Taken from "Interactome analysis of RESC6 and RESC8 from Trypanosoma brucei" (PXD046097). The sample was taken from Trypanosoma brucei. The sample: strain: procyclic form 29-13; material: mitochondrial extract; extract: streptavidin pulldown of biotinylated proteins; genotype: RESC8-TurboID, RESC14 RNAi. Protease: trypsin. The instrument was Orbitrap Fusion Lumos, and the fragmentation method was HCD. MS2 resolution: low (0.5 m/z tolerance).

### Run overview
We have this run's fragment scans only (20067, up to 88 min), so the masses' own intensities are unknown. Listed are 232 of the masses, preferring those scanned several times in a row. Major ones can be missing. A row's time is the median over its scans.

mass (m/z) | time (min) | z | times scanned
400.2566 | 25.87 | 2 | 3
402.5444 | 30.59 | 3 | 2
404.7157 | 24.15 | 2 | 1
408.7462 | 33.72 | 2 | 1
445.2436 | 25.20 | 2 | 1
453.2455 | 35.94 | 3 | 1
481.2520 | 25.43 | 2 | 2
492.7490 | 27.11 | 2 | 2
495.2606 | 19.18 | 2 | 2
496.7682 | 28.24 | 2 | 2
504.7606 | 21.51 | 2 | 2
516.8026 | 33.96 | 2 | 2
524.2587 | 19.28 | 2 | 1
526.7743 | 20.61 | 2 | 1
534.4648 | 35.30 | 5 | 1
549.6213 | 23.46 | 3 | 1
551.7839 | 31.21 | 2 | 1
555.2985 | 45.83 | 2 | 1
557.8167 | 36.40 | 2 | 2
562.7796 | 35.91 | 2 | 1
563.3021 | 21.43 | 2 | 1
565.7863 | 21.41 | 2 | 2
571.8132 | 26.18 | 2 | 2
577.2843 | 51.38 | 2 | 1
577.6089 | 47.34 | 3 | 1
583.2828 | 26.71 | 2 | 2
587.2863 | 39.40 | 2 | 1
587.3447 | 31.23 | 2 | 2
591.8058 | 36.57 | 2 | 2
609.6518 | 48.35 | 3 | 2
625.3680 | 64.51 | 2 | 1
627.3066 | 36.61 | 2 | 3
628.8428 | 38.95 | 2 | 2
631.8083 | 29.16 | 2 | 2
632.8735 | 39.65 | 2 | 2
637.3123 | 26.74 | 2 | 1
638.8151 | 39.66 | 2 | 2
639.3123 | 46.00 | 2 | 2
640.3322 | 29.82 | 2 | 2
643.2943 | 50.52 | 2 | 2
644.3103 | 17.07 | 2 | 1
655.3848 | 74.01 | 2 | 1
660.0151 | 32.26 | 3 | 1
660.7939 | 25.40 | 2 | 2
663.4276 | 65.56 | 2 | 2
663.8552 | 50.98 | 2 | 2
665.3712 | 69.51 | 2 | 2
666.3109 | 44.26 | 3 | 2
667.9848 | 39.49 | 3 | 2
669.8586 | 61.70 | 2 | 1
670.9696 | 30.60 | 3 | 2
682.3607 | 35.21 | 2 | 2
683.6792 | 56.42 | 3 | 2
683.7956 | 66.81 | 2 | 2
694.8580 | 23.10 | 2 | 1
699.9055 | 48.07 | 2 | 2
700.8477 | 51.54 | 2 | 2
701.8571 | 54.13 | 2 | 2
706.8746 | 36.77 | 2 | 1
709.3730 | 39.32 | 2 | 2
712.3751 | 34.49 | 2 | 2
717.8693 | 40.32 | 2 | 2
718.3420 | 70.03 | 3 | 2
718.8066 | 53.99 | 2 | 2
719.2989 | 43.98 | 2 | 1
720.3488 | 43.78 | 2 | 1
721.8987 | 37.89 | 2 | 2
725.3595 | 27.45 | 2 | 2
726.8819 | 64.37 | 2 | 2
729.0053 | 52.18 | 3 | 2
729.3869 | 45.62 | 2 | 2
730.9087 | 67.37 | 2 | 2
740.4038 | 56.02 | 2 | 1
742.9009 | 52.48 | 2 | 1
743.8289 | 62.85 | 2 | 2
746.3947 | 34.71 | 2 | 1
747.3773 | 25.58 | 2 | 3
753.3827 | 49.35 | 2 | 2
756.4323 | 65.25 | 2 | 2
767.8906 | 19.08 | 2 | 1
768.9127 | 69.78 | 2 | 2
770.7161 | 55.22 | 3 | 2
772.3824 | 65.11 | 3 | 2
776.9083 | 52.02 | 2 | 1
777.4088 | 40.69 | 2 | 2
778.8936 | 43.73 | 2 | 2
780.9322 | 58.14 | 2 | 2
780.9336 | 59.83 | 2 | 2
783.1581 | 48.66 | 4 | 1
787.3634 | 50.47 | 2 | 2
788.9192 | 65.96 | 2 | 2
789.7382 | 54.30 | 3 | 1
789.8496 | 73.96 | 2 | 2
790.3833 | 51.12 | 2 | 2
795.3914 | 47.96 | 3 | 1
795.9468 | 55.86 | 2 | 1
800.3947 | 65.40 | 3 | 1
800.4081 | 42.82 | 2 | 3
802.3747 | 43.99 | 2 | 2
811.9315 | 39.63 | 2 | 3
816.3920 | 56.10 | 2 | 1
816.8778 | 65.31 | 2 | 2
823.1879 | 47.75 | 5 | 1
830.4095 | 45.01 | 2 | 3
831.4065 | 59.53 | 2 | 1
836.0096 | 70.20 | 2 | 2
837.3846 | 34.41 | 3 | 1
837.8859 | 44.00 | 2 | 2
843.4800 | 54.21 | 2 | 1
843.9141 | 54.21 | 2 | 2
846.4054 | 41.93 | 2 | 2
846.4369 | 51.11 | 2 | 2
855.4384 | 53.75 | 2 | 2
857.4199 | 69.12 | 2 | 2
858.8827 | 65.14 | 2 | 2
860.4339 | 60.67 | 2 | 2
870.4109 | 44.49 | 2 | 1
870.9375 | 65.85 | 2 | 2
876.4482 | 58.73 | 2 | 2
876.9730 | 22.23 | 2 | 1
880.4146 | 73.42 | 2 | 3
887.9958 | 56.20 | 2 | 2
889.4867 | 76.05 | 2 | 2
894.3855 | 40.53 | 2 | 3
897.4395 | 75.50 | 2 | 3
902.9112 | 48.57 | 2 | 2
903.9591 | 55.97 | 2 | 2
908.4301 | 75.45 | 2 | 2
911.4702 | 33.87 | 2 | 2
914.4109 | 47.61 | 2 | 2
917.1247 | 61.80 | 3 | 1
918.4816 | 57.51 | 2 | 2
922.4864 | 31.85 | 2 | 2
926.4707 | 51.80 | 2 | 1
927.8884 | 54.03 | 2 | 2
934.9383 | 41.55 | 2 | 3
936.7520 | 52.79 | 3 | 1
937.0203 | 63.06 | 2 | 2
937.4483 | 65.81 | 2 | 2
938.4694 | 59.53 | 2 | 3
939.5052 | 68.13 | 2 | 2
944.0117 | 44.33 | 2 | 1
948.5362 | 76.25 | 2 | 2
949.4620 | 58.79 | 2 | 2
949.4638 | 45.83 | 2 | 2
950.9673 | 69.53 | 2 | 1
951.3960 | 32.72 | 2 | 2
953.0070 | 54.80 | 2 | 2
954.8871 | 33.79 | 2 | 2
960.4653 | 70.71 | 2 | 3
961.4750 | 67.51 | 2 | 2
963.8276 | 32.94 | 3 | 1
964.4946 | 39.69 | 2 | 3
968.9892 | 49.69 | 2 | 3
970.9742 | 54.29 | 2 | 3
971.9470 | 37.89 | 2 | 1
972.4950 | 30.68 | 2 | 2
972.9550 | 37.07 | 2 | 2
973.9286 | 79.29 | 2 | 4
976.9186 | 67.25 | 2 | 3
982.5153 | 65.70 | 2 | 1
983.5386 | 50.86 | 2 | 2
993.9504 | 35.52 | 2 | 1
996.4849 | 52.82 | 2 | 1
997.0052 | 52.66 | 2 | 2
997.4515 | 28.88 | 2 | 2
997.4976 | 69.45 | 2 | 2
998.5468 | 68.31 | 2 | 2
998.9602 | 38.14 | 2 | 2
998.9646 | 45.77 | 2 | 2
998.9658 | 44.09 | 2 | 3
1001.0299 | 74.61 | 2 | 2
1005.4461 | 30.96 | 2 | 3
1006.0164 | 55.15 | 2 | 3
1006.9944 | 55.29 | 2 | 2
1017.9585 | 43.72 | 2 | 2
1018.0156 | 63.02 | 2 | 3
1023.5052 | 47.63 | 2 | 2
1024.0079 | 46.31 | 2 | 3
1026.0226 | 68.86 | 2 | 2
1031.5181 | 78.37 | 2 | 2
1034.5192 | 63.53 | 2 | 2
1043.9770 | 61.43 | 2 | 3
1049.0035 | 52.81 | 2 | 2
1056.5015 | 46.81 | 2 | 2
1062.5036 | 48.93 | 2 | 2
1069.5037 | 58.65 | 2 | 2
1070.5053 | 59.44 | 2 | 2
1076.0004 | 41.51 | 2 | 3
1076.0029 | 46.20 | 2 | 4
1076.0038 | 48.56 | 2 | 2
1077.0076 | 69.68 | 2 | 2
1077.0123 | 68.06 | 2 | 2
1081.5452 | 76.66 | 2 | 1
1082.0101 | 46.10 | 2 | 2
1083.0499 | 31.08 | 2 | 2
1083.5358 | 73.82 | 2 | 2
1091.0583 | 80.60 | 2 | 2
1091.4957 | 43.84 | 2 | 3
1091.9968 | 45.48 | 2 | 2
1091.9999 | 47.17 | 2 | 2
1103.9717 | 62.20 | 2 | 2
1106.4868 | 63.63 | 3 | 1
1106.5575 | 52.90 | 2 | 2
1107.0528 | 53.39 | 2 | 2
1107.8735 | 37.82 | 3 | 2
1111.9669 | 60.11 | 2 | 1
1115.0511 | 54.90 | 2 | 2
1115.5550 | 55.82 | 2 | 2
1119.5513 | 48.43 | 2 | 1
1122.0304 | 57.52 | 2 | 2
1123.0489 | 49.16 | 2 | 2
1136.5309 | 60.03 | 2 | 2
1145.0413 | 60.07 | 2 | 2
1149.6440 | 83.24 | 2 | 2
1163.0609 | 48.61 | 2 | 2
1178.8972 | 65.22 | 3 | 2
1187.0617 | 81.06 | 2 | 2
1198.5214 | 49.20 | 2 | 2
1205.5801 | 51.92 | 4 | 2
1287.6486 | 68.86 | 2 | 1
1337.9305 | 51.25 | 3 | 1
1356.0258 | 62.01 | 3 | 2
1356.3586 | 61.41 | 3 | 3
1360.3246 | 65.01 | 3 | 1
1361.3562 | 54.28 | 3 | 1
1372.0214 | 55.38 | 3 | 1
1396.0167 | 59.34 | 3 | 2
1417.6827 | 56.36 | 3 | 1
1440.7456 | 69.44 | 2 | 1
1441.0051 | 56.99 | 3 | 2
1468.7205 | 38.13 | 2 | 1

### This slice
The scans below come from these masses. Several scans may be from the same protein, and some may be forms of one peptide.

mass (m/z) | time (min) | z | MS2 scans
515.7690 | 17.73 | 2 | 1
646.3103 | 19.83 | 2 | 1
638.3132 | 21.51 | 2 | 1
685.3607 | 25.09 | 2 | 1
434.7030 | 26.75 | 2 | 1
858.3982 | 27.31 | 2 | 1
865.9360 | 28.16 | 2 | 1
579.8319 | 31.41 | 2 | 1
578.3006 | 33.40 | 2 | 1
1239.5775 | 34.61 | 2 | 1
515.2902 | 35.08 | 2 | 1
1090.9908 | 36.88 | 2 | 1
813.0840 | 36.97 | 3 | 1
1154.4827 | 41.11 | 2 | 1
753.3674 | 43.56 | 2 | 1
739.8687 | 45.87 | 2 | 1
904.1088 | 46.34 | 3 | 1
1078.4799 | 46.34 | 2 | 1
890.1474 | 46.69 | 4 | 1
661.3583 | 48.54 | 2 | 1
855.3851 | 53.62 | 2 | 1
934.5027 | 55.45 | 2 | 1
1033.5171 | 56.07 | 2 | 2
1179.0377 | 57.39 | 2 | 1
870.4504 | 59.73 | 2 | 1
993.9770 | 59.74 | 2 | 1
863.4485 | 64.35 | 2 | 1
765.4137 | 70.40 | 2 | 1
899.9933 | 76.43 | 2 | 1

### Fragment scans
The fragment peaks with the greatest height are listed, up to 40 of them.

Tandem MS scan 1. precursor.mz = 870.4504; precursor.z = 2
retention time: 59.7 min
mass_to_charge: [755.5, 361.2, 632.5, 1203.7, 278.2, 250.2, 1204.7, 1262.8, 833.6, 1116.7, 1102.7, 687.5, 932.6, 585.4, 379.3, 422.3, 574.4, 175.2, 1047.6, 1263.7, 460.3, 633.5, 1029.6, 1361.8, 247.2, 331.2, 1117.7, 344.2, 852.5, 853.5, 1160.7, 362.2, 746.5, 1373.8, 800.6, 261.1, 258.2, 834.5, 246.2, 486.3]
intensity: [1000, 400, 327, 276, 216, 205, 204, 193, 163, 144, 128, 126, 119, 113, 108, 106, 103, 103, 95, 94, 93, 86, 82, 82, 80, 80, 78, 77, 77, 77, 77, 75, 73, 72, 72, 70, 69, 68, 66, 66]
Candidates, best first:
#1 NYTVC[Carbamidomethyl]GLVSNPLFQK (almost certain)
Assignments:
250.2 → a2
258.2 → y2-NH3
261.1 → b2-NH3
278.2 → b2
361.2 → b3-H2O
379.3 → b3
422.3 → y3
460.3 → b4-H2O
632.5 → y5
633.5 → y5 13C
746.5 → y6
833.6 → y7
834.5 → y7 13C
932.6 → y8
1102.7 → y10
1262.8 → y11
1263.7 → y11 13C
1361.8 → y12

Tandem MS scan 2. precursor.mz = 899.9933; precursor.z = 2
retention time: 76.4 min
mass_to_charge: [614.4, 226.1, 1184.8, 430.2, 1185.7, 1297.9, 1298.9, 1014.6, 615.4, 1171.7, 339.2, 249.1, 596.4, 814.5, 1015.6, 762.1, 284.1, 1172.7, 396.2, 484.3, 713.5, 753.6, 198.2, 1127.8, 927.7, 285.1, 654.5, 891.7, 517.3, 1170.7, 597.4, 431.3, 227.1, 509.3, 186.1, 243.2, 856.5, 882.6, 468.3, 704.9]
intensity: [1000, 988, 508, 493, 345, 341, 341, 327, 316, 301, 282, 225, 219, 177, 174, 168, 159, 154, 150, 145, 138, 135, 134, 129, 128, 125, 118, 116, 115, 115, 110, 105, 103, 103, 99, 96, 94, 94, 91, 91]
Candidates, best first:
#1 EFPQLGLSLTVPSPWK (almost certain)
Assignments:
249.1 → a2
430.2 → y3
431.3 → y3 13C
484.3 → b4-H2O
517.3 → y4
596.4 → y5-H2O
614.4 → y5
654.5 → b6-H2O
713.5 → y6
762.1 → y14^2
814.5 → y7
927.7 → y8
1014.6 → y9
1015.6 → y9 13C
1127.8 → y10
1184.8 → y11
1297.9 → y12
1298.9 → y12 13C

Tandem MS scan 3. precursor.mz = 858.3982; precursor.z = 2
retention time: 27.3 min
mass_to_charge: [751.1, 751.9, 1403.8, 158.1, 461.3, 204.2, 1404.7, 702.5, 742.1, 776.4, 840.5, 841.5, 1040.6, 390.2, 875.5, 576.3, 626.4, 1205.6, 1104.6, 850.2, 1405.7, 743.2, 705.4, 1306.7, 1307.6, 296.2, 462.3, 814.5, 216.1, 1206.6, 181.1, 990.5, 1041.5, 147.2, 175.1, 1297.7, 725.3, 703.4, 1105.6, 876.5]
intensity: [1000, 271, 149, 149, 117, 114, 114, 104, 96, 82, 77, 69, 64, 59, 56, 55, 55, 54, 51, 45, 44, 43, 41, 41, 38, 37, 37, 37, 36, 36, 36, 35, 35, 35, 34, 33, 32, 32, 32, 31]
Candidates, best first:
#1 GGTPPTTNDVAEDAGEGK (almost certain)
Assignments:
147.2 → y1
204.2 → y2
216.1 → b3
296.2 → b4-NH3
390.2 → y4
461.3 → y5
462.3 → y5 13C
576.3 → y6
702.5 → y14^2
705.4 → y7
742.1 → y15-H2O^2
751.1 → y15^2
776.4 → y8
875.5 → y9
876.5 → y9 13C
990.5 → y10
1104.6 → y11
1105.6 → y11 13C
1205.6 → y12
1206.6 → y12 13C
1306.7 → y13
1307.6 → y13 13C
1403.8 → y14
1404.7 → y14 13C

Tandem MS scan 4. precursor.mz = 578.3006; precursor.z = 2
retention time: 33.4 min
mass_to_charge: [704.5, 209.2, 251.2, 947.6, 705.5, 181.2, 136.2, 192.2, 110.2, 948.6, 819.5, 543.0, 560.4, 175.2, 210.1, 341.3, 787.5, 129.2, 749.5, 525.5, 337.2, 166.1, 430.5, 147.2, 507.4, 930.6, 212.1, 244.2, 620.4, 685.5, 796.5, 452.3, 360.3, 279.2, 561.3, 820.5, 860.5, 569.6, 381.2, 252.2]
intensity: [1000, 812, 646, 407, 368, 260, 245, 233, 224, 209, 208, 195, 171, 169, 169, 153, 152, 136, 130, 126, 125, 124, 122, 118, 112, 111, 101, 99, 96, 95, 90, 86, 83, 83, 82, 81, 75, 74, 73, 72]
Candidates, best first:
#1 AHQDPTLAFR (almost certain)
Assignments:
110.2 → imm. H
175.2 → y1
181.2 → a2
209.2 → b2
337.2 → b3
452.3 → b4
543.0 → y9^2
569.6 → parent-H2O^2
704.5 → y6
705.5 → y6 13C
819.5 → y7
820.5 → y7 13C
930.6 → y8-NH3
947.6 → y8
948.6 → y8 13C

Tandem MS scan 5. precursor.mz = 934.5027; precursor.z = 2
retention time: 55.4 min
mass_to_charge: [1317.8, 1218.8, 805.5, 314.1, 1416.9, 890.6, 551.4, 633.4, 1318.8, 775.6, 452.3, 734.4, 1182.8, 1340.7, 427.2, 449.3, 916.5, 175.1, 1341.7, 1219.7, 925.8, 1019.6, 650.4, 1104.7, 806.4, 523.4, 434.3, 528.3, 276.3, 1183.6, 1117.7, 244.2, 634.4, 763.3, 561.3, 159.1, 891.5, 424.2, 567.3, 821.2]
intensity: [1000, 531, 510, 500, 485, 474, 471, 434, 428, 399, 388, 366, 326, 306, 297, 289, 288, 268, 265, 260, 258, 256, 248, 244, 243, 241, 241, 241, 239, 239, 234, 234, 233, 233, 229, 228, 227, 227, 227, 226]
Candidates, best first:
#1 NLSHVVNTIDSAIVETR (almost certain)
Assignments:
175.1 → y1
276.3 → y2
424.2 → a4
434.3 → b4-H2O
452.3 → b4
523.4 → a5
551.4 → b5
633.4 → b6-NH3
634.4 → b6-NH3 13C
650.4 → b6
775.6 → y7
821.2 → y15^2
890.6 → y8
891.5 → y8 13C
925.8 → parent-H2O^2
1104.7 → y10
1218.8 → y11
1219.7 → y11 13C
1317.8 → y12
1318.8 → y12 13C
1416.9 → y13

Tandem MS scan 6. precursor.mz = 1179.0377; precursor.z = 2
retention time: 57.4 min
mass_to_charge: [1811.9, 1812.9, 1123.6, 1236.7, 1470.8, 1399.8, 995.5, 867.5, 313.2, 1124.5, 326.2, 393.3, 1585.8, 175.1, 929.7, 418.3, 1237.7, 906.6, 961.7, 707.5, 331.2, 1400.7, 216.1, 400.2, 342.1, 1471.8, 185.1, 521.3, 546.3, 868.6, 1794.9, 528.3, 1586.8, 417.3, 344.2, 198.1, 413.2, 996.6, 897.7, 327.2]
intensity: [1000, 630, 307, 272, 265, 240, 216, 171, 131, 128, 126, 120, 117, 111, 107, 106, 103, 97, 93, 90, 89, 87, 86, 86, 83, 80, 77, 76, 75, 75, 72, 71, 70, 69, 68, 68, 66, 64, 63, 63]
Candidates, best first:
#1 TTQSQPEDAYLQQC[Carbamidomethyl]WQAFR (almost certain)
Assignments:
175.1 → y1 or a2
185.1 → b2-H2O
313.2 → b3-H2O
331.2 → b3
393.3 → y3
400.2 → b4-H2O
418.3 → b4
521.3 → y4
528.3 → b5-H2O
546.3 → b5
707.5 → y5
867.5 → y6
868.6 → y6 13C
897.7 → y14-H2O^2
906.6 → y14^2
961.7 → y15-H2O^2
995.5 → y7
996.6 → y7 13C
1123.6 → y8
1124.5 → y8 13C
1236.7 → y9
1237.7 → y9 13C
1399.8 → y10
1400.7 → y10 13C
1470.8 → y11
1471.8 → y11 13C
1585.8 → y12
1586.8 → y12 13C
1794.9 → y14-NH3
1811.9 → y14
1812.9 → y14 13C

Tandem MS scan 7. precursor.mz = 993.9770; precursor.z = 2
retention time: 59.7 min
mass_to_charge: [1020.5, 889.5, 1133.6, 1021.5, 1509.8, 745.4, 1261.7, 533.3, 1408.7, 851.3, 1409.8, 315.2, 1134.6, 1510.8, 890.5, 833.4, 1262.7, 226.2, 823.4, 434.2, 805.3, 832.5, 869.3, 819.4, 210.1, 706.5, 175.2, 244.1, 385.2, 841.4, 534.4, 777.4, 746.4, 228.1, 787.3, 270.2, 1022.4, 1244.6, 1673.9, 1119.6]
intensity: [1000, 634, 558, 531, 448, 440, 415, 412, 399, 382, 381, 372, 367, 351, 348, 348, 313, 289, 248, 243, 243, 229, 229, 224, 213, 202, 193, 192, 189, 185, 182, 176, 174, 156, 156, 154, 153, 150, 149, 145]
Candidates, best first:
#1 GSVAYTFQIMGSPDVMQR (almost certain)
Assignments:
175.2 → y1
226.2 → b3-H2O
244.1 → b3
315.2 → b4
434.2 → y3
533.3 → y4
534.4 → y4 13C
745.4 → y6
746.4 → y6 13C
832.5 → y7
889.5 → y8
890.5 → y8 13C
1020.5 → y9
1021.5 → y9 13C
1133.6 → y10
1134.6 → y10 13C
1244.6 → y11-NH3
1261.7 → y11
1262.7 → y11 13C
1408.7 → y12
1409.8 → y12 13C
1509.8 → y13
1510.8 → y13 13C

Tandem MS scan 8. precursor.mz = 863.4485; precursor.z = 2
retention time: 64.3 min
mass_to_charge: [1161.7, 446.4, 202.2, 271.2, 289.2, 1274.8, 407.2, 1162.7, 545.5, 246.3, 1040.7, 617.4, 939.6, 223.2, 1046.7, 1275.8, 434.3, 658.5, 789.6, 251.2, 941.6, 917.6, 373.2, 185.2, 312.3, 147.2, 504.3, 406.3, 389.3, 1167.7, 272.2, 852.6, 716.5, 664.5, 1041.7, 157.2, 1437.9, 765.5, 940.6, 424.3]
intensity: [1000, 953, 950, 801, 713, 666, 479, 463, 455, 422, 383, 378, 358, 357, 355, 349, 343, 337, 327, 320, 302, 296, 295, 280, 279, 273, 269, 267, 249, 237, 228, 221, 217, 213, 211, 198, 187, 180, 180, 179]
Candidates, best first:
#1 SNSYLDEQMLVSIVK (almost certain)
Assignments:
147.2 → y1
185.2 → b2-NH3
202.2 → b2
246.3 → y2
271.2 → b3-H2O
289.2 → b3
424.3 → a4
434.3 → b4-H2O
446.4 → y4
545.5 → y5
658.5 → y6
789.6 → y7
917.6 → y8
1046.7 → y9
1161.7 → y10
1162.7 → y10 13C
1274.8 → y11
1275.8 → y11 13C
1437.9 → y12

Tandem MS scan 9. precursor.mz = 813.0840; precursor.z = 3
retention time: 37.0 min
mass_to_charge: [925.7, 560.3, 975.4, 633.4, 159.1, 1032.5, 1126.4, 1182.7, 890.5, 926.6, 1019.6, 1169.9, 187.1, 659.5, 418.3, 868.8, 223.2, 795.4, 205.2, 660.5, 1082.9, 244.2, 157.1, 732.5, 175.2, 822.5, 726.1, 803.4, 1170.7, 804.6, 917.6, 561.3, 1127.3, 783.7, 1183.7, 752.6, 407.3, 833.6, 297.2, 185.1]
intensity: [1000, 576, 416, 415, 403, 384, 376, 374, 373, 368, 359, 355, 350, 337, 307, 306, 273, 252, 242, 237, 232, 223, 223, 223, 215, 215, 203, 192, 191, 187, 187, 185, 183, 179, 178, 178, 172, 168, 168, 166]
Candidates, best first:
#1 VSSTNVNAVDEEGRTPLHIAAEK (highly likely)
Assignments:
159.1 → a2
187.1 → b2
418.3 → y4
726.1 → y13^2
783.7 → y14^2
868.8 → y16^2
925.7 → y17^2
975.4 → y18^2
1032.5 → y19^2
1082.9 → y20^2
1126.4 → y21^2
1169.9 → y22^2

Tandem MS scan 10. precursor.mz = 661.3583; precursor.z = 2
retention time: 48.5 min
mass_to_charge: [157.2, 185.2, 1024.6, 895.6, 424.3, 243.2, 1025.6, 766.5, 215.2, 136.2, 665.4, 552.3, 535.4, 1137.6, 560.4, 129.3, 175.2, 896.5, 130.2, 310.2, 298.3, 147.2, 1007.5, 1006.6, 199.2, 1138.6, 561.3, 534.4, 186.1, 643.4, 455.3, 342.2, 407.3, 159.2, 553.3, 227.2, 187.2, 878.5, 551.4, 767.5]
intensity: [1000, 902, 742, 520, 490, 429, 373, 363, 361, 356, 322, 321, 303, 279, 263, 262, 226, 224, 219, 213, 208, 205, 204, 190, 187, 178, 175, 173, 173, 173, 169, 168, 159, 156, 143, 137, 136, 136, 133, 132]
Candidates, best first:
#1 ALIEETLQNYK (almost certain)
Assignments:
129.3 → y1-H2O
136.2 → imm. Y
147.2 → y1
157.2 → a2
185.2 → b2
298.3 → b3
310.2 → y2
407.3 → y3-NH3
424.3 → y3
534.4 → y4-H2O
535.4 → y4-NH3
552.3 → y4
553.3 → y4 13C
560.4 → y9-H2O^2
665.4 → y5
766.5 → y6
767.5 → y6 13C
878.5 → y7-NH3
895.6 → y7
896.5 → y7 13C
1006.6 → y8-H2O
1007.5 → y8-NH3
1024.6 → y8
1025.6 → y8 13C
1137.6 → y9
1138.6 → y9 13C

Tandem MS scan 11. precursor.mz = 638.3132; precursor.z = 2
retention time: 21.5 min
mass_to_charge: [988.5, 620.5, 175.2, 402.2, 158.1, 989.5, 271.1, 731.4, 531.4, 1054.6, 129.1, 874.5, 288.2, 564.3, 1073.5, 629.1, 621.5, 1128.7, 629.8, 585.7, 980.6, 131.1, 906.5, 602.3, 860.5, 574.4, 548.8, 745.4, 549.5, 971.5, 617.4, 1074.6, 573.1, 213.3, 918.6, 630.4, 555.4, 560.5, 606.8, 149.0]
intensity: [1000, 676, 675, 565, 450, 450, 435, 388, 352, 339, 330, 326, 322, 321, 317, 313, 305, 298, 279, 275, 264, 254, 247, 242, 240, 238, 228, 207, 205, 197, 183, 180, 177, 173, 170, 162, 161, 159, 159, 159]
Candidates, best first:
#1 MRQEAEEGGIR (almost certain)
Assignments:
175.2 → y1
271.1 → b2-NH3
288.2 → y2 or b2
402.2 → y4
531.4 → y5
573.1 → y10^2
629.1 → parent-H2O^2
731.4 → y7
745.4 → b6
860.5 → y8
874.5 → b7
971.5 → b9-NH3 or y9-NH3
988.5 → y9
989.5 → y9 13C

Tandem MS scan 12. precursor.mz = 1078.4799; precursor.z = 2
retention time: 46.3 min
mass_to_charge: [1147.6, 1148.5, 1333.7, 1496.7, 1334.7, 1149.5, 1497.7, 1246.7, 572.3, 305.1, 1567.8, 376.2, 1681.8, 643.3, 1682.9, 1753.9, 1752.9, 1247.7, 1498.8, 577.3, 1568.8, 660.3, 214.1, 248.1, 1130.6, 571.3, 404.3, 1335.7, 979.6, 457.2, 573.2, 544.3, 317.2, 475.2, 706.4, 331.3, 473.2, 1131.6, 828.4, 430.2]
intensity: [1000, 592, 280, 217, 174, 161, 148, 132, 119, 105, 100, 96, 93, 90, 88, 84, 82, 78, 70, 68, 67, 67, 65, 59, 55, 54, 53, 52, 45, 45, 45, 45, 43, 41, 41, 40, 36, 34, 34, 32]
Candidates, best first:
#1 SC[Carbamidomethyl]GVANAYSVPAC[Carbamidomethyl]LEC[Carbamidomethyl]GNAR (almost certain)
Assignments:
248.1 → b2
305.1 → b3
376.2 → a4
404.3 → b4
457.2 → b5-H2O
475.2 → b5
571.3 → b6-H2O
572.3 → b6-NH3
573.2 → b6-NH3 13C
577.3 → y5
643.3 → b7-NH3
660.3 → b7
706.4 → y6
979.6 → y8
1130.6 → y10-NH3
1131.6 → y10-NH3 13C
1147.6 → y10
1148.5 → y10 13C
1246.7 → y11
1247.7 → y11 13C
1333.7 → y12
1334.7 → y12 13C
1496.7 → y13
1497.7 → y13 13C
1567.8 → y14
1568.8 → y14 13C
1681.8 → y15
1682.9 → y15 13C
1752.9 → y16
1753.9 → y16 13C

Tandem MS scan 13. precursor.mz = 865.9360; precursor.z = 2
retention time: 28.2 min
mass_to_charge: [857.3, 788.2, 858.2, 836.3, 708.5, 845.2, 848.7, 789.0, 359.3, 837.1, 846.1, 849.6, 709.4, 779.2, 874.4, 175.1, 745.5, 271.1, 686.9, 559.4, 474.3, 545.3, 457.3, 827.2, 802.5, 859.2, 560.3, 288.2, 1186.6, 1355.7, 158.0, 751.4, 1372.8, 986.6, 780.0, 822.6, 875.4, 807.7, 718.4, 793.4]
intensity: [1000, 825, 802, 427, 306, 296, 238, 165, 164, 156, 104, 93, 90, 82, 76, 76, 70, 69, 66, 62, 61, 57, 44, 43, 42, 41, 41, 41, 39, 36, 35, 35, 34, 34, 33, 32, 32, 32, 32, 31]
Compared with scan 11, this peptide measures about 455.25 Da heavier. Recurring here: that scan's b6, b7 and y1. Moved by the same mass: scan 11's y5 to 986.6 (y9 here), y7 to 1186.6 (y11 here).
Candidates, best first:
#1 MRQEAEEGGIRDIAR (almost certain)
Assignments:
158.0 → y1-NH3
175.1 → y1
271.1 → b2-NH3
288.2 → b2
359.3 → y3
474.3 → y4
545.3 → b4
686.9 → b12^2
745.5 → b6
779.2 → b14^2
857.3 → parent-H2O^2
874.4 → b7
875.4 → b7 13C
986.6 → y9
1186.6 → y11
1355.7 → b12-NH3
1372.8 → b12

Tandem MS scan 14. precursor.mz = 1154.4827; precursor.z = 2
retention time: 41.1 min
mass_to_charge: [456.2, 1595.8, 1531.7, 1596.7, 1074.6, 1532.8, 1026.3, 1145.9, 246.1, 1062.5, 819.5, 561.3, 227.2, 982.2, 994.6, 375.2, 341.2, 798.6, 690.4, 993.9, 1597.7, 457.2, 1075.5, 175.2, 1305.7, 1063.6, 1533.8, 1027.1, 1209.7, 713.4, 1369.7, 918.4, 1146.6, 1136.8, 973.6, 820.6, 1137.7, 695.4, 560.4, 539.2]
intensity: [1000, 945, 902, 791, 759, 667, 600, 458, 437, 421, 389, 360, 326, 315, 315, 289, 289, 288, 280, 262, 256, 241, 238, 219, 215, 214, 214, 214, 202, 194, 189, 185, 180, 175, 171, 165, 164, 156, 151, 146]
Candidates, best first:
#1 VGTPENDPEC[Carbamidomethyl]M[Oxidation]GSVEEWEAR (almost certain)
Assignments:
175.2 → y1
246.1 → y2
375.2 → y3
456.2 → a5
561.3 → y4
690.4 → y5
695.4 → b7-H2O
713.4 → b7
798.6 → y13^2
819.5 → y6
820.6 → y6 13C
918.4 → y7
1026.3 → y17^2
1062.5 → y9
1063.6 → y9 13C
1145.9 → parent-H2O^2
1209.7 → y10
1369.7 → y11
1595.8 → y13
1596.7 → y13 13C

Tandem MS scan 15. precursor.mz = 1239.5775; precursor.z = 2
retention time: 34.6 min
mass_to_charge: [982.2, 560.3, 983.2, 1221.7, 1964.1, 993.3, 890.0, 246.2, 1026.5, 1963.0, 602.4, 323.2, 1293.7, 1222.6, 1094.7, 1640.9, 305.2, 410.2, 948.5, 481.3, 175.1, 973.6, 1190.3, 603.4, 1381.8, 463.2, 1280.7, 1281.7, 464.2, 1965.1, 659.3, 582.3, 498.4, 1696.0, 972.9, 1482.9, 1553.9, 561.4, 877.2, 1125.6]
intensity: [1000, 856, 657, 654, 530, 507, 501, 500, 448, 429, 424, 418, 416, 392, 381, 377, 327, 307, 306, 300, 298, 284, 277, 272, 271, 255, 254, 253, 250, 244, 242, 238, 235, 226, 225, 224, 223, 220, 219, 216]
Candidates, best first:
#1 VYSTSSSAGSGGGSPAVGSVC[Carbamidomethyl]YAR[Deamidated]GR (about even)
Assignments:
175.1 → y1
1026.5 → y9
1125.6 → y10
1190.3 → y25^2
1293.7 → y12
1696.0 → y18 or b20

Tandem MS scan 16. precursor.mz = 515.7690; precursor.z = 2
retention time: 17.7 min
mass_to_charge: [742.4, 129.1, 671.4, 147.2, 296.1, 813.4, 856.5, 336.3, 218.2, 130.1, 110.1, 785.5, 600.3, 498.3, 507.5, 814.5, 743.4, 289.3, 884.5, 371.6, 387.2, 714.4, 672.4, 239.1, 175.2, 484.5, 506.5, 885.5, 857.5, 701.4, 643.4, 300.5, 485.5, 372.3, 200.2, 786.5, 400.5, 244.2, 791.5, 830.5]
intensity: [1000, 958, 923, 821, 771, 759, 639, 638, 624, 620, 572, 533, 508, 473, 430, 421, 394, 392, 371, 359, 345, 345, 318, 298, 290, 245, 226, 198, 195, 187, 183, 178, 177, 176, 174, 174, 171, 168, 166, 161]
Candidates, best first:
#1 RDDAAAAAAAK (almost certain)
Assignments:
129.1 → a1
147.2 → y1
200.2 → y2-H2O
218.2 → y2
244.2 → a2
289.3 → y3
336.3 → b7^2
387.2 → b3
600.3 → b6
643.4 → a7
671.4 → b7
672.4 → b7 13C
742.4 → b8
743.4 → b8 13C
813.4 → b9
814.5 → b9 13C
884.5 → b10
885.5 → b10 13C

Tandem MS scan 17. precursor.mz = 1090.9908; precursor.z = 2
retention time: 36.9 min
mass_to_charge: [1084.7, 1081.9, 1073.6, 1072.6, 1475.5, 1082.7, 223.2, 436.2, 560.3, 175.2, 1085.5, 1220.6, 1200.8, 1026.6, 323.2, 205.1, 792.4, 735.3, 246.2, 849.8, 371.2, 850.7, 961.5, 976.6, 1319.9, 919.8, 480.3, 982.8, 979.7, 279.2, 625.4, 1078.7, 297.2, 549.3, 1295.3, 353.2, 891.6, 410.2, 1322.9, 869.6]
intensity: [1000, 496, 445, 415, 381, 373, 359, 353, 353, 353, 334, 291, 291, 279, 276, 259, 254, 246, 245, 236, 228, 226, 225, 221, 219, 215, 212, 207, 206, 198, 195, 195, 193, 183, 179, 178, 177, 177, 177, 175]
Candidates, best first:
#1 NDIHSASHVSC[Carbamidomethyl]FNYLSSDK (highly likely)
Assignments:
436.2 → y4
480.3 → b4
549.3 → y5 or b5-H2O
735.3 → b13^2
919.8 → y16^2
961.5 → b9
976.6 → y17^2
1081.9 → parent-H2O^2
1220.6 → y10
1319.9 → y11

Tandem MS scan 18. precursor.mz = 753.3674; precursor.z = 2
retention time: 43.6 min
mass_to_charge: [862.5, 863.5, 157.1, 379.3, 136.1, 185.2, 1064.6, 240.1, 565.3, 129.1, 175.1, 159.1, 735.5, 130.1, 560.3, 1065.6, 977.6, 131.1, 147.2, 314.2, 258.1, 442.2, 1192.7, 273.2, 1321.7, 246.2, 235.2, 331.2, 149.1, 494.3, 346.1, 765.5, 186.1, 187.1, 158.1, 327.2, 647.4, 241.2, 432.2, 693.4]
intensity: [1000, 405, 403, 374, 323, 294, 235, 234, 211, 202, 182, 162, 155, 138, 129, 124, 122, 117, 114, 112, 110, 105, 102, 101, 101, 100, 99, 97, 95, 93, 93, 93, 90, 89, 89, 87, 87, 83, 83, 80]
Candidates, best first:
#1 AIEQSDPSIADGFR (almost certain)
Assignments:
157.1 → a2
175.1 → y1
185.2 → b2
314.2 → b3
379.3 → y3
442.2 → b4
494.3 → y4
565.3 → y5
765.5 → y7
862.5 → y8
863.5 → y8 13C
977.6 → y9
1064.6 → y10
1065.6 → y10 13C
1192.7 → y11
1321.7 → y12

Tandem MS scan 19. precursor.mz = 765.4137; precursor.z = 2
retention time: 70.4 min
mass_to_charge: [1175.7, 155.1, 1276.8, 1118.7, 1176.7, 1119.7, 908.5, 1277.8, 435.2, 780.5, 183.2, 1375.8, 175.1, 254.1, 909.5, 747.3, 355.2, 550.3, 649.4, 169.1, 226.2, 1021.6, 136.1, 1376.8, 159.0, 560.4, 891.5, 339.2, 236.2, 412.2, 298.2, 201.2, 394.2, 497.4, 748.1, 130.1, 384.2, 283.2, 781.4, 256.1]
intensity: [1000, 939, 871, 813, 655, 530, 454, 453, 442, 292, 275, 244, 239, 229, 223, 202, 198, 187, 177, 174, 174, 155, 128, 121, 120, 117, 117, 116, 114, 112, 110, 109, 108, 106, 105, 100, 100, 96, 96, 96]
Candidates, best first:
#1 GPVTGPIQMVDFLR (almost certain)
Assignments:
155.1 → b2
175.1 → y1
226.2 → a3
236.2 → b3-H2O
254.1 → b3
355.2 → b4
384.2 → a5
394.2 → b5-H2O
412.2 → b5
435.2 → y3
550.3 → y4
649.4 → y5
780.5 → y6
781.4 → y6 13C
891.5 → y7-NH3
908.5 → y7
909.5 → y7 13C
1021.6 → y8
1118.7 → y9
1119.7 → y9 13C
1175.7 → y10
1176.7 → y10 13C
1276.8 → y11
1277.8 → y11 13C
1375.8 → y12
1376.8 → y12 13C

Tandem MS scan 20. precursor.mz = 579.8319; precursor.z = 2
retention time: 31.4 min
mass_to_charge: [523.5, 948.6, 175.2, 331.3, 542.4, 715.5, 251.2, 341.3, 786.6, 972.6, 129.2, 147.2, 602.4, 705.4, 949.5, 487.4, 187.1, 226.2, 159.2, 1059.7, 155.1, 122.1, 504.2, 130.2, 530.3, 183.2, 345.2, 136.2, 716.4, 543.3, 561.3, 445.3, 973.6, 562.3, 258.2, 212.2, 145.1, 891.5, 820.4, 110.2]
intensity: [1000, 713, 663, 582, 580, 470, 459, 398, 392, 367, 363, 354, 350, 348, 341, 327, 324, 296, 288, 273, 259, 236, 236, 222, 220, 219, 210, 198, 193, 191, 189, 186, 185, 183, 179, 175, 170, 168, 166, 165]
Candidates, best first:
#1 VSGEAIDALKR (almost certain)
Assignments:
159.2 → a2
175.2 → y1
187.1 → b2
226.2 → b3-H2O
345.2 → a4
487.4 → y4
530.3 → y10^2
602.4 → y5
715.5 → y6
716.4 → y6 13C
786.6 → y7
972.6 → y9
973.6 → y9 13C
1059.7 → y10

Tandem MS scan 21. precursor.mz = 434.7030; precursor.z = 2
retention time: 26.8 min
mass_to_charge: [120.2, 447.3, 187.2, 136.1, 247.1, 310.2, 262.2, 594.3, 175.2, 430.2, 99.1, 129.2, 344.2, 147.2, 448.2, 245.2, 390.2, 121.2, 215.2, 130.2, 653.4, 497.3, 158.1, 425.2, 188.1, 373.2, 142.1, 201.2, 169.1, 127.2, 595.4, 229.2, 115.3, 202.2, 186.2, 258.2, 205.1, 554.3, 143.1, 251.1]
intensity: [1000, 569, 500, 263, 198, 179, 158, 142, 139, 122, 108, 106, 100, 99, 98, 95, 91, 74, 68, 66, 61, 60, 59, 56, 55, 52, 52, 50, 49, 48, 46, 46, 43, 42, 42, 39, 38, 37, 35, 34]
Candidates, best first:
#1 EGSFWSR (highly likely)
Assignments:
120.2 → imm. F
158.1 → y1-NH3
169.1 → b2-H2O
175.2 → y1
187.2 → b2
245.2 → y2-NH3
262.2 → y2
430.2 → y3-H2O

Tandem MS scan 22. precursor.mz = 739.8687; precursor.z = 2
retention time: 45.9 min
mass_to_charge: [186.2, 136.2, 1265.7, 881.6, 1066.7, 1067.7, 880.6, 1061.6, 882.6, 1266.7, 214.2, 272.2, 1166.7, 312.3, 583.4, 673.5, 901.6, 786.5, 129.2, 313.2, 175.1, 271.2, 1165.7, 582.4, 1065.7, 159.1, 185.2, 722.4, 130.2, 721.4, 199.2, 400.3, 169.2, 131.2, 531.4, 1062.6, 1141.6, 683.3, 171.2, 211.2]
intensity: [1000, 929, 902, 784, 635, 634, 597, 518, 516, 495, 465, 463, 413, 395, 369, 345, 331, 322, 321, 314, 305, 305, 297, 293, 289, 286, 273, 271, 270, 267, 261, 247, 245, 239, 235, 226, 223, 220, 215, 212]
Candidates, best first:
#1 NVGFC[Carbamidomethyl]DIC[Carbamidomethyl]LKPR (almost certain)
Assignments:
175.1 → y1
186.2 → a2
214.2 → b2
271.2 → b3
272.2 → y2
400.3 → y3
531.4 → y8^2
673.5 → y5
683.3 → y11^2
786.5 → y6
901.6 → y7
1061.6 → y8
1062.6 → y8 13C
1265.7 → y10
1266.7 → y10 13C

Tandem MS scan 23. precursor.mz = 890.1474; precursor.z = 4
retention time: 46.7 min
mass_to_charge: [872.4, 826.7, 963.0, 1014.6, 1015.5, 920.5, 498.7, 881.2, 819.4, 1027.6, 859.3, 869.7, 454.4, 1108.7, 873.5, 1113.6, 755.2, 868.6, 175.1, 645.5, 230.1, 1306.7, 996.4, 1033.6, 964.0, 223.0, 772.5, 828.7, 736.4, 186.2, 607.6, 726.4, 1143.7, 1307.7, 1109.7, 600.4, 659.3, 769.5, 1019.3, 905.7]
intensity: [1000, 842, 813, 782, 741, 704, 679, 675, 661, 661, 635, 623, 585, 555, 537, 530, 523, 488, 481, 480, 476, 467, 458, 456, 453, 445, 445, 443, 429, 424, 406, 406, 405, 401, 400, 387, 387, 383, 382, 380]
Candidates, best first:
#1 HPC[Carbamidomethyl]TIC[Carbamidomethyl]SSAVTQYQDATETTSADIC[Carbamidomethyl]DDKNIR (almost certain)
Assignments:
175.1 → y1
645.5 → y5
769.5 → b6
905.7 → y16^2
920.5 → y7
963.0 → y17^2
1014.6 → b9
1033.6 → y8
1108.7 → y19^2
1113.6 → b10
1306.7 → y11
1307.7 → y11 13C

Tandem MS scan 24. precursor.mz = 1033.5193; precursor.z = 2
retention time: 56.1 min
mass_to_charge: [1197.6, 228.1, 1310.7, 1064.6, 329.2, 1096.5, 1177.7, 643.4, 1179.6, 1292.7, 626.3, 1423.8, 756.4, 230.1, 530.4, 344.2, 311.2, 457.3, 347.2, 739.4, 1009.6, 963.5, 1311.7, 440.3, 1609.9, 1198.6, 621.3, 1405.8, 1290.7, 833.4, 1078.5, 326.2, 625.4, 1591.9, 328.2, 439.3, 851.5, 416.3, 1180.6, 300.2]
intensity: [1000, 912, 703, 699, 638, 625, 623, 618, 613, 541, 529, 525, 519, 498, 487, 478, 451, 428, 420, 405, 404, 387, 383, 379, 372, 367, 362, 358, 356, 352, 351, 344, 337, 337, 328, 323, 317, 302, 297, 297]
Candidates, best first: unknown

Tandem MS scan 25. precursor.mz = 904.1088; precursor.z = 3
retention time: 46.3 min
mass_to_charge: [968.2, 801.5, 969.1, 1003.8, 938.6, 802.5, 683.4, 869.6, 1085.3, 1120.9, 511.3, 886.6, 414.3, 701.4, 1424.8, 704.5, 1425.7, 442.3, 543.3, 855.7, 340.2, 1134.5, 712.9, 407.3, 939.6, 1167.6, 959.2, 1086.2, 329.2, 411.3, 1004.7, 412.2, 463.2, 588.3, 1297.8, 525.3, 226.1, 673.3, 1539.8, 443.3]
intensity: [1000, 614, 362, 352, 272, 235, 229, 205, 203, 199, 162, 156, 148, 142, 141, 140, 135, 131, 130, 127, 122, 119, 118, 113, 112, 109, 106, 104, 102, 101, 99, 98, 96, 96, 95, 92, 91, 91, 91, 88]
Candidates, best first:
#1 IGGGSVAYAPQGLDGAEGGDHPPTVTMR (highly likely)
Assignments:
407.3 → y3
704.5 → y6
712.9 → y14^2
801.5 → y7
802.5 → y7 13C
855.7 → y17^2
938.6 → y8
939.6 → y8 13C
959.2 → y19-H2O^2
968.2 → y19^2
1003.8 → y20^2
1085.3 → y21^2
1120.9 → y22^2
1167.6 → y11
1424.8 → y14
1425.7 → y14 13C
1539.8 → y15

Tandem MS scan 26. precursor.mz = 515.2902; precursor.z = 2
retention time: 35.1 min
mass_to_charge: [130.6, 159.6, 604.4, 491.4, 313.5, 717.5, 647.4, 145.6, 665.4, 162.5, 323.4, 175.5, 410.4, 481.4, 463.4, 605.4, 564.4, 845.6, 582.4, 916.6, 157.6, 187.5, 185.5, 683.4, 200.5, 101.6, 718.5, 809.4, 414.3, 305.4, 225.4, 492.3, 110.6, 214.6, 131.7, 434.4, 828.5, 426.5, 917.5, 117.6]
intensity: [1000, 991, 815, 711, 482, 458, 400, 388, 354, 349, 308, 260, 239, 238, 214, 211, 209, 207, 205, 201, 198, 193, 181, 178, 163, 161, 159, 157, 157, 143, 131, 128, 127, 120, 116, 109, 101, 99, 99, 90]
Candidates, best first:
#1 IAQILGSGDR (almost certain)
Assignments:
313.5 → b3
414.3 → y8-H2O^2
426.5 → b4
434.4 → y4
491.4 → y5
492.3 → y5 13C
604.4 → y6
605.4 → y6 13C
665.4 → b7-H2O
683.4 → b7
717.5 → y7
718.5 → y7 13C
828.5 → y8-NH3
845.6 → y8
916.6 → y9
917.5 → y9 13C

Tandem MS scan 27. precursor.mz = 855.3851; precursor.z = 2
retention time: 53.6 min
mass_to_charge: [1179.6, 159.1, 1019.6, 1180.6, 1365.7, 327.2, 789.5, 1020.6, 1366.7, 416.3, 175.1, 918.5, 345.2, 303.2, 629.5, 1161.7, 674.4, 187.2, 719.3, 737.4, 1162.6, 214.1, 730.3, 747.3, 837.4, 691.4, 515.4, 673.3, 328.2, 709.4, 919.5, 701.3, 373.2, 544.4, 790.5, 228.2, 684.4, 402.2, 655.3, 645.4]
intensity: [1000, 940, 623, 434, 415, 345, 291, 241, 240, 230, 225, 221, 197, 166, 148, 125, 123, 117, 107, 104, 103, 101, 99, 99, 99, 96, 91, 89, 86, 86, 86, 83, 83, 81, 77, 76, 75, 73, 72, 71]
Candidates, best first:
#1 GTWWC[Carbamidomethyl]TEC[Carbamidomethyl]NVLQR (almost certain)
Assignments:
175.1 → y1
303.2 → y2
327.2 → b3-H2O
345.2 → b3
416.3 → y3
515.4 → y4
629.5 → y5
673.3 → b5-H2O
691.4 → b5
789.5 → y6
790.5 → y6 13C
918.5 → y7
919.5 → y7 13C
1019.6 → y8
1020.6 → y8 13C
1161.7 → y9-H2O
1179.6 → y9
1180.6 → y9 13C
1365.7 → y10
1366.7 → y10 13C

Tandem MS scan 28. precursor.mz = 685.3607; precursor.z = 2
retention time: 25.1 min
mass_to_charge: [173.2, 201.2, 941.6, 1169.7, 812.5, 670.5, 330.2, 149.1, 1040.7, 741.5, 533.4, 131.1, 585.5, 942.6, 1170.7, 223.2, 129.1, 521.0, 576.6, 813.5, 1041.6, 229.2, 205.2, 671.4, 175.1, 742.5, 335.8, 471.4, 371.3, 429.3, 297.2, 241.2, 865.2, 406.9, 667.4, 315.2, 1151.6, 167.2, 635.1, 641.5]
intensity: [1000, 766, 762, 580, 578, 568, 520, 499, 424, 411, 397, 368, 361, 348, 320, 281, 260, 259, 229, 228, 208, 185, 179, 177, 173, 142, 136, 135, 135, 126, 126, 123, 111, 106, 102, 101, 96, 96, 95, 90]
Candidates, best first:
#1 TVEVEAAHGTVTR (almost certain)
Assignments:
173.2 → a2
175.1 → y1
201.2 → b2
330.2 → b3
335.8 → y6^2
371.3 → y7^2
406.9 → y8^2
429.3 → b4
471.4 → y9^2
521.0 → y10^2
533.4 → y5
576.6 → y11-H2O^2
585.5 → y11^2
635.1 → y12^2
670.5 → y6
671.4 → y6 13C
741.5 → y7
742.5 → y7 13C
812.5 → y8
813.5 → y8 13C
941.6 → y9
942.6 → y9 13C
1040.7 → y10
1041.6 → y10 13C
1151.6 → y11-H2O
1169.7 → y11
1170.7 → y11 13C

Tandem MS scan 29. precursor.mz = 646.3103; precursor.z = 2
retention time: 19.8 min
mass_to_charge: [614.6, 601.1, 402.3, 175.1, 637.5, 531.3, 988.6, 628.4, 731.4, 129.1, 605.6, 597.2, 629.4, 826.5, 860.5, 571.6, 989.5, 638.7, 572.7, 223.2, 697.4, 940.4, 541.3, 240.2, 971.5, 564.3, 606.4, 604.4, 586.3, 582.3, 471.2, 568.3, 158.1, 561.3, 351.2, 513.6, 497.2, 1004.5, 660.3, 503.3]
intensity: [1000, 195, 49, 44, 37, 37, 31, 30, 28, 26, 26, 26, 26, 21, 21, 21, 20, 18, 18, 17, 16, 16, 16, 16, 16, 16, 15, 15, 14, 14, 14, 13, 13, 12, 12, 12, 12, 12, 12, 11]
Relative to scan 11, the neutral mass is about 15.99 Da heavier. Shared peaks include scan 11's y1, y4, y5, y7, y8 and y9.
Candidates, best first:
#1 M[Oxidation]RQEAEEGGIR (almost certain)
Assignments:
175.1 → y1
402.3 → y4
531.3 → y5
637.5 → parent-H2O^2
731.4 → y7
860.5 → y8
988.6 → y9
989.5 → y9 13C
1004.5 → b9

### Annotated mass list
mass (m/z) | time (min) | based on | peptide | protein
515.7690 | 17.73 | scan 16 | RDDAAAAAAAK | Tb07.27E10.210
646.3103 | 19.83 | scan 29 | M[Oxidation]RQEAEEGGIR | Present in the outer mitochondrial membrane proteome 10 (Q382L8)
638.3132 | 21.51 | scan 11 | MRQEAEEGGIR | Present in the outer mitochondrial membrane proteome 10 (Q382L8)
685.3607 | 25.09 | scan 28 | TVEVEAAHGTVTR | Isocitrate dehydrogenase [NADP] (Q387G0)
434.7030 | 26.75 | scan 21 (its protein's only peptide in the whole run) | EGSFWSR | Vesicle tethering protein Uso1/P115-like head domain-containing protein (Q38D91) (rests on one peptide)
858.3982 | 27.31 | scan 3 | GGTPPTTNDVAEDAGEGK | RanBP2-type domain-containing protein (Q38B22)
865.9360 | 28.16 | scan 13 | MRQEAEEGGIRDIAR | Present in the outer mitochondrial membrane proteome 10 (Q382L8)
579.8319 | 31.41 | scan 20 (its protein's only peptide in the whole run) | VSGEAIDALKR | Tb06.5F5.200 (rests on one peptide)
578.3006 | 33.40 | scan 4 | AHQDPTLAFR | Tb08.28L1.450
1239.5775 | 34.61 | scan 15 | VYSTSSSAGSGGGSPAVGSVC[Carbamidomethyl]YAR[Deamidated]GR (only a guess) | -
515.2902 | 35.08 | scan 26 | IAQILGSGDR | Inhibitor of apoptosis-promoting Bax1 (Q385I6)
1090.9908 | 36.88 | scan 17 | NDIHSASHVSC[Carbamidomethyl]FNYLSSDK | LicD/FKTN/FKRP nucleotidyltransferase domain-containing protein (Q381Y0)
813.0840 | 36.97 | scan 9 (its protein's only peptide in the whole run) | VSSTNVNAVDEEGRTPLHIAAEK | Tb08.26E13.490 (rests on one peptide)
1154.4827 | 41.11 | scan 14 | VGTPENDPEC[Carbamidomethyl]M[Oxidation]GSVEEWEAR | Present in the outer mitochondrial membrane proteome 10 (Q382L8)
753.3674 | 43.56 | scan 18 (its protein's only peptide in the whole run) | AIEQSDPSIADGFR | Spindle assembly abnormal protein 6 N-terminal domain-containing protein (Q38AH2) (rests on one peptide)
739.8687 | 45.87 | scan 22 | NVGFC[Carbamidomethyl]DIC[Carbamidomethyl]LKPR | RanBP2-type domain-containing protein (Q38B22)
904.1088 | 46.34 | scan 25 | IGGGSVAYAPQGLDGAEGGDHPPTVTMR | Present in the outer mitochondrial membrane proteome 10 (Q382L8)
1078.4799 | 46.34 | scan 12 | SC[Carbamidomethyl]GVANAYSVPAC[Carbamidomethyl]LEC[Carbamidomethyl]GNAR | RanBP2-type domain-containing protein (Q38B22)
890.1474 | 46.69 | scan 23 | HPC[Carbamidomethyl]TIC[Carbamidomethyl]SSAVTQYQDATETTSADIC[Carbamidomethyl]DDKNIR | LicD/FKTN/FKRP nucleotidyltransferase domain-containing protein (Q381Y0)
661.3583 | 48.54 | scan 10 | ALIEETLQNYK | Tb08.28L1.450
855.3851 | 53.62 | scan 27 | GTWWC[Carbamidomethyl]TEC[Carbamidomethyl]NVLQR | RanBP2-type domain-containing protein (Q38B22)
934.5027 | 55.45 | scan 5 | NLSHVVNTIDSAIVETR | Uncharacterized protein (Q386Z2)
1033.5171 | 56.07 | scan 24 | no label | -
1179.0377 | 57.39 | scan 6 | TTQSQPEDAYLQQC[Carbamidomethyl]WQAFR | LicD/FKTN/FKRP nucleotidyltransferase domain-containing protein (Q381Y0)
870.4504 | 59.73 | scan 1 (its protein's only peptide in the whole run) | NYTVC[Carbamidomethyl]GLVSNPLFQK | Cyclophilin type peptidyl-prolyl cis-trans isomerase, putative (Q38FI6) (rests on one peptide)
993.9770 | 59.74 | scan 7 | GSVAYTFQIMGSPDVMQR | Present in the outer mitochondrial membrane proteome 10 (Q382L8)
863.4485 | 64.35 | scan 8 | SNSYLDEQMLVSIVK | Present in the outer mitochondrial membrane proteome 10 (Q382L8)
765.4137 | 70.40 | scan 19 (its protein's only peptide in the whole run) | GPVTGPIQMVDFLR | EF-hand domain-containing protein (Q38F14) (rests on one peptide)
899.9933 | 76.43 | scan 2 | EFPQLGLSLTVPSPWK | Present in the outer mitochondrial membrane proteome 10 (Q382L8)

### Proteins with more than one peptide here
- Scans 2, 7, 8, 11, 13, 14, 25 and 29: 7 peptides of Present in the outer mitochondrial membrane proteome 10 (Tb11.01.4740, Q382L8). These scans cover residues 111-126, 240-257, 376-390 and 429-491 of its 560 residues.
- Scans 3, 12, 22 and 27: 4 peptides of RanBP2-type domain-containing protein (Tb10.70.1120, Q38B22). These scans cover residues 355-372, 433-445, 447-458 and 759-778 of its 1003 residues.
- Scans 4 and 10: 2 peptides of Electron transfer protein, putative (Tb08.28L1.450, Q57YX5). These scans cover residues 66-75 and 226-236 of its 242 residues.
- Scans 6, 17 and 23: 3 peptides of LicD/FKTN/FKRP nucleotidyltransferase domain-containing protein (Tb11.01.6180, Q381Y0). These scans cover residues 25-74 and 123-141 of its 414 residues.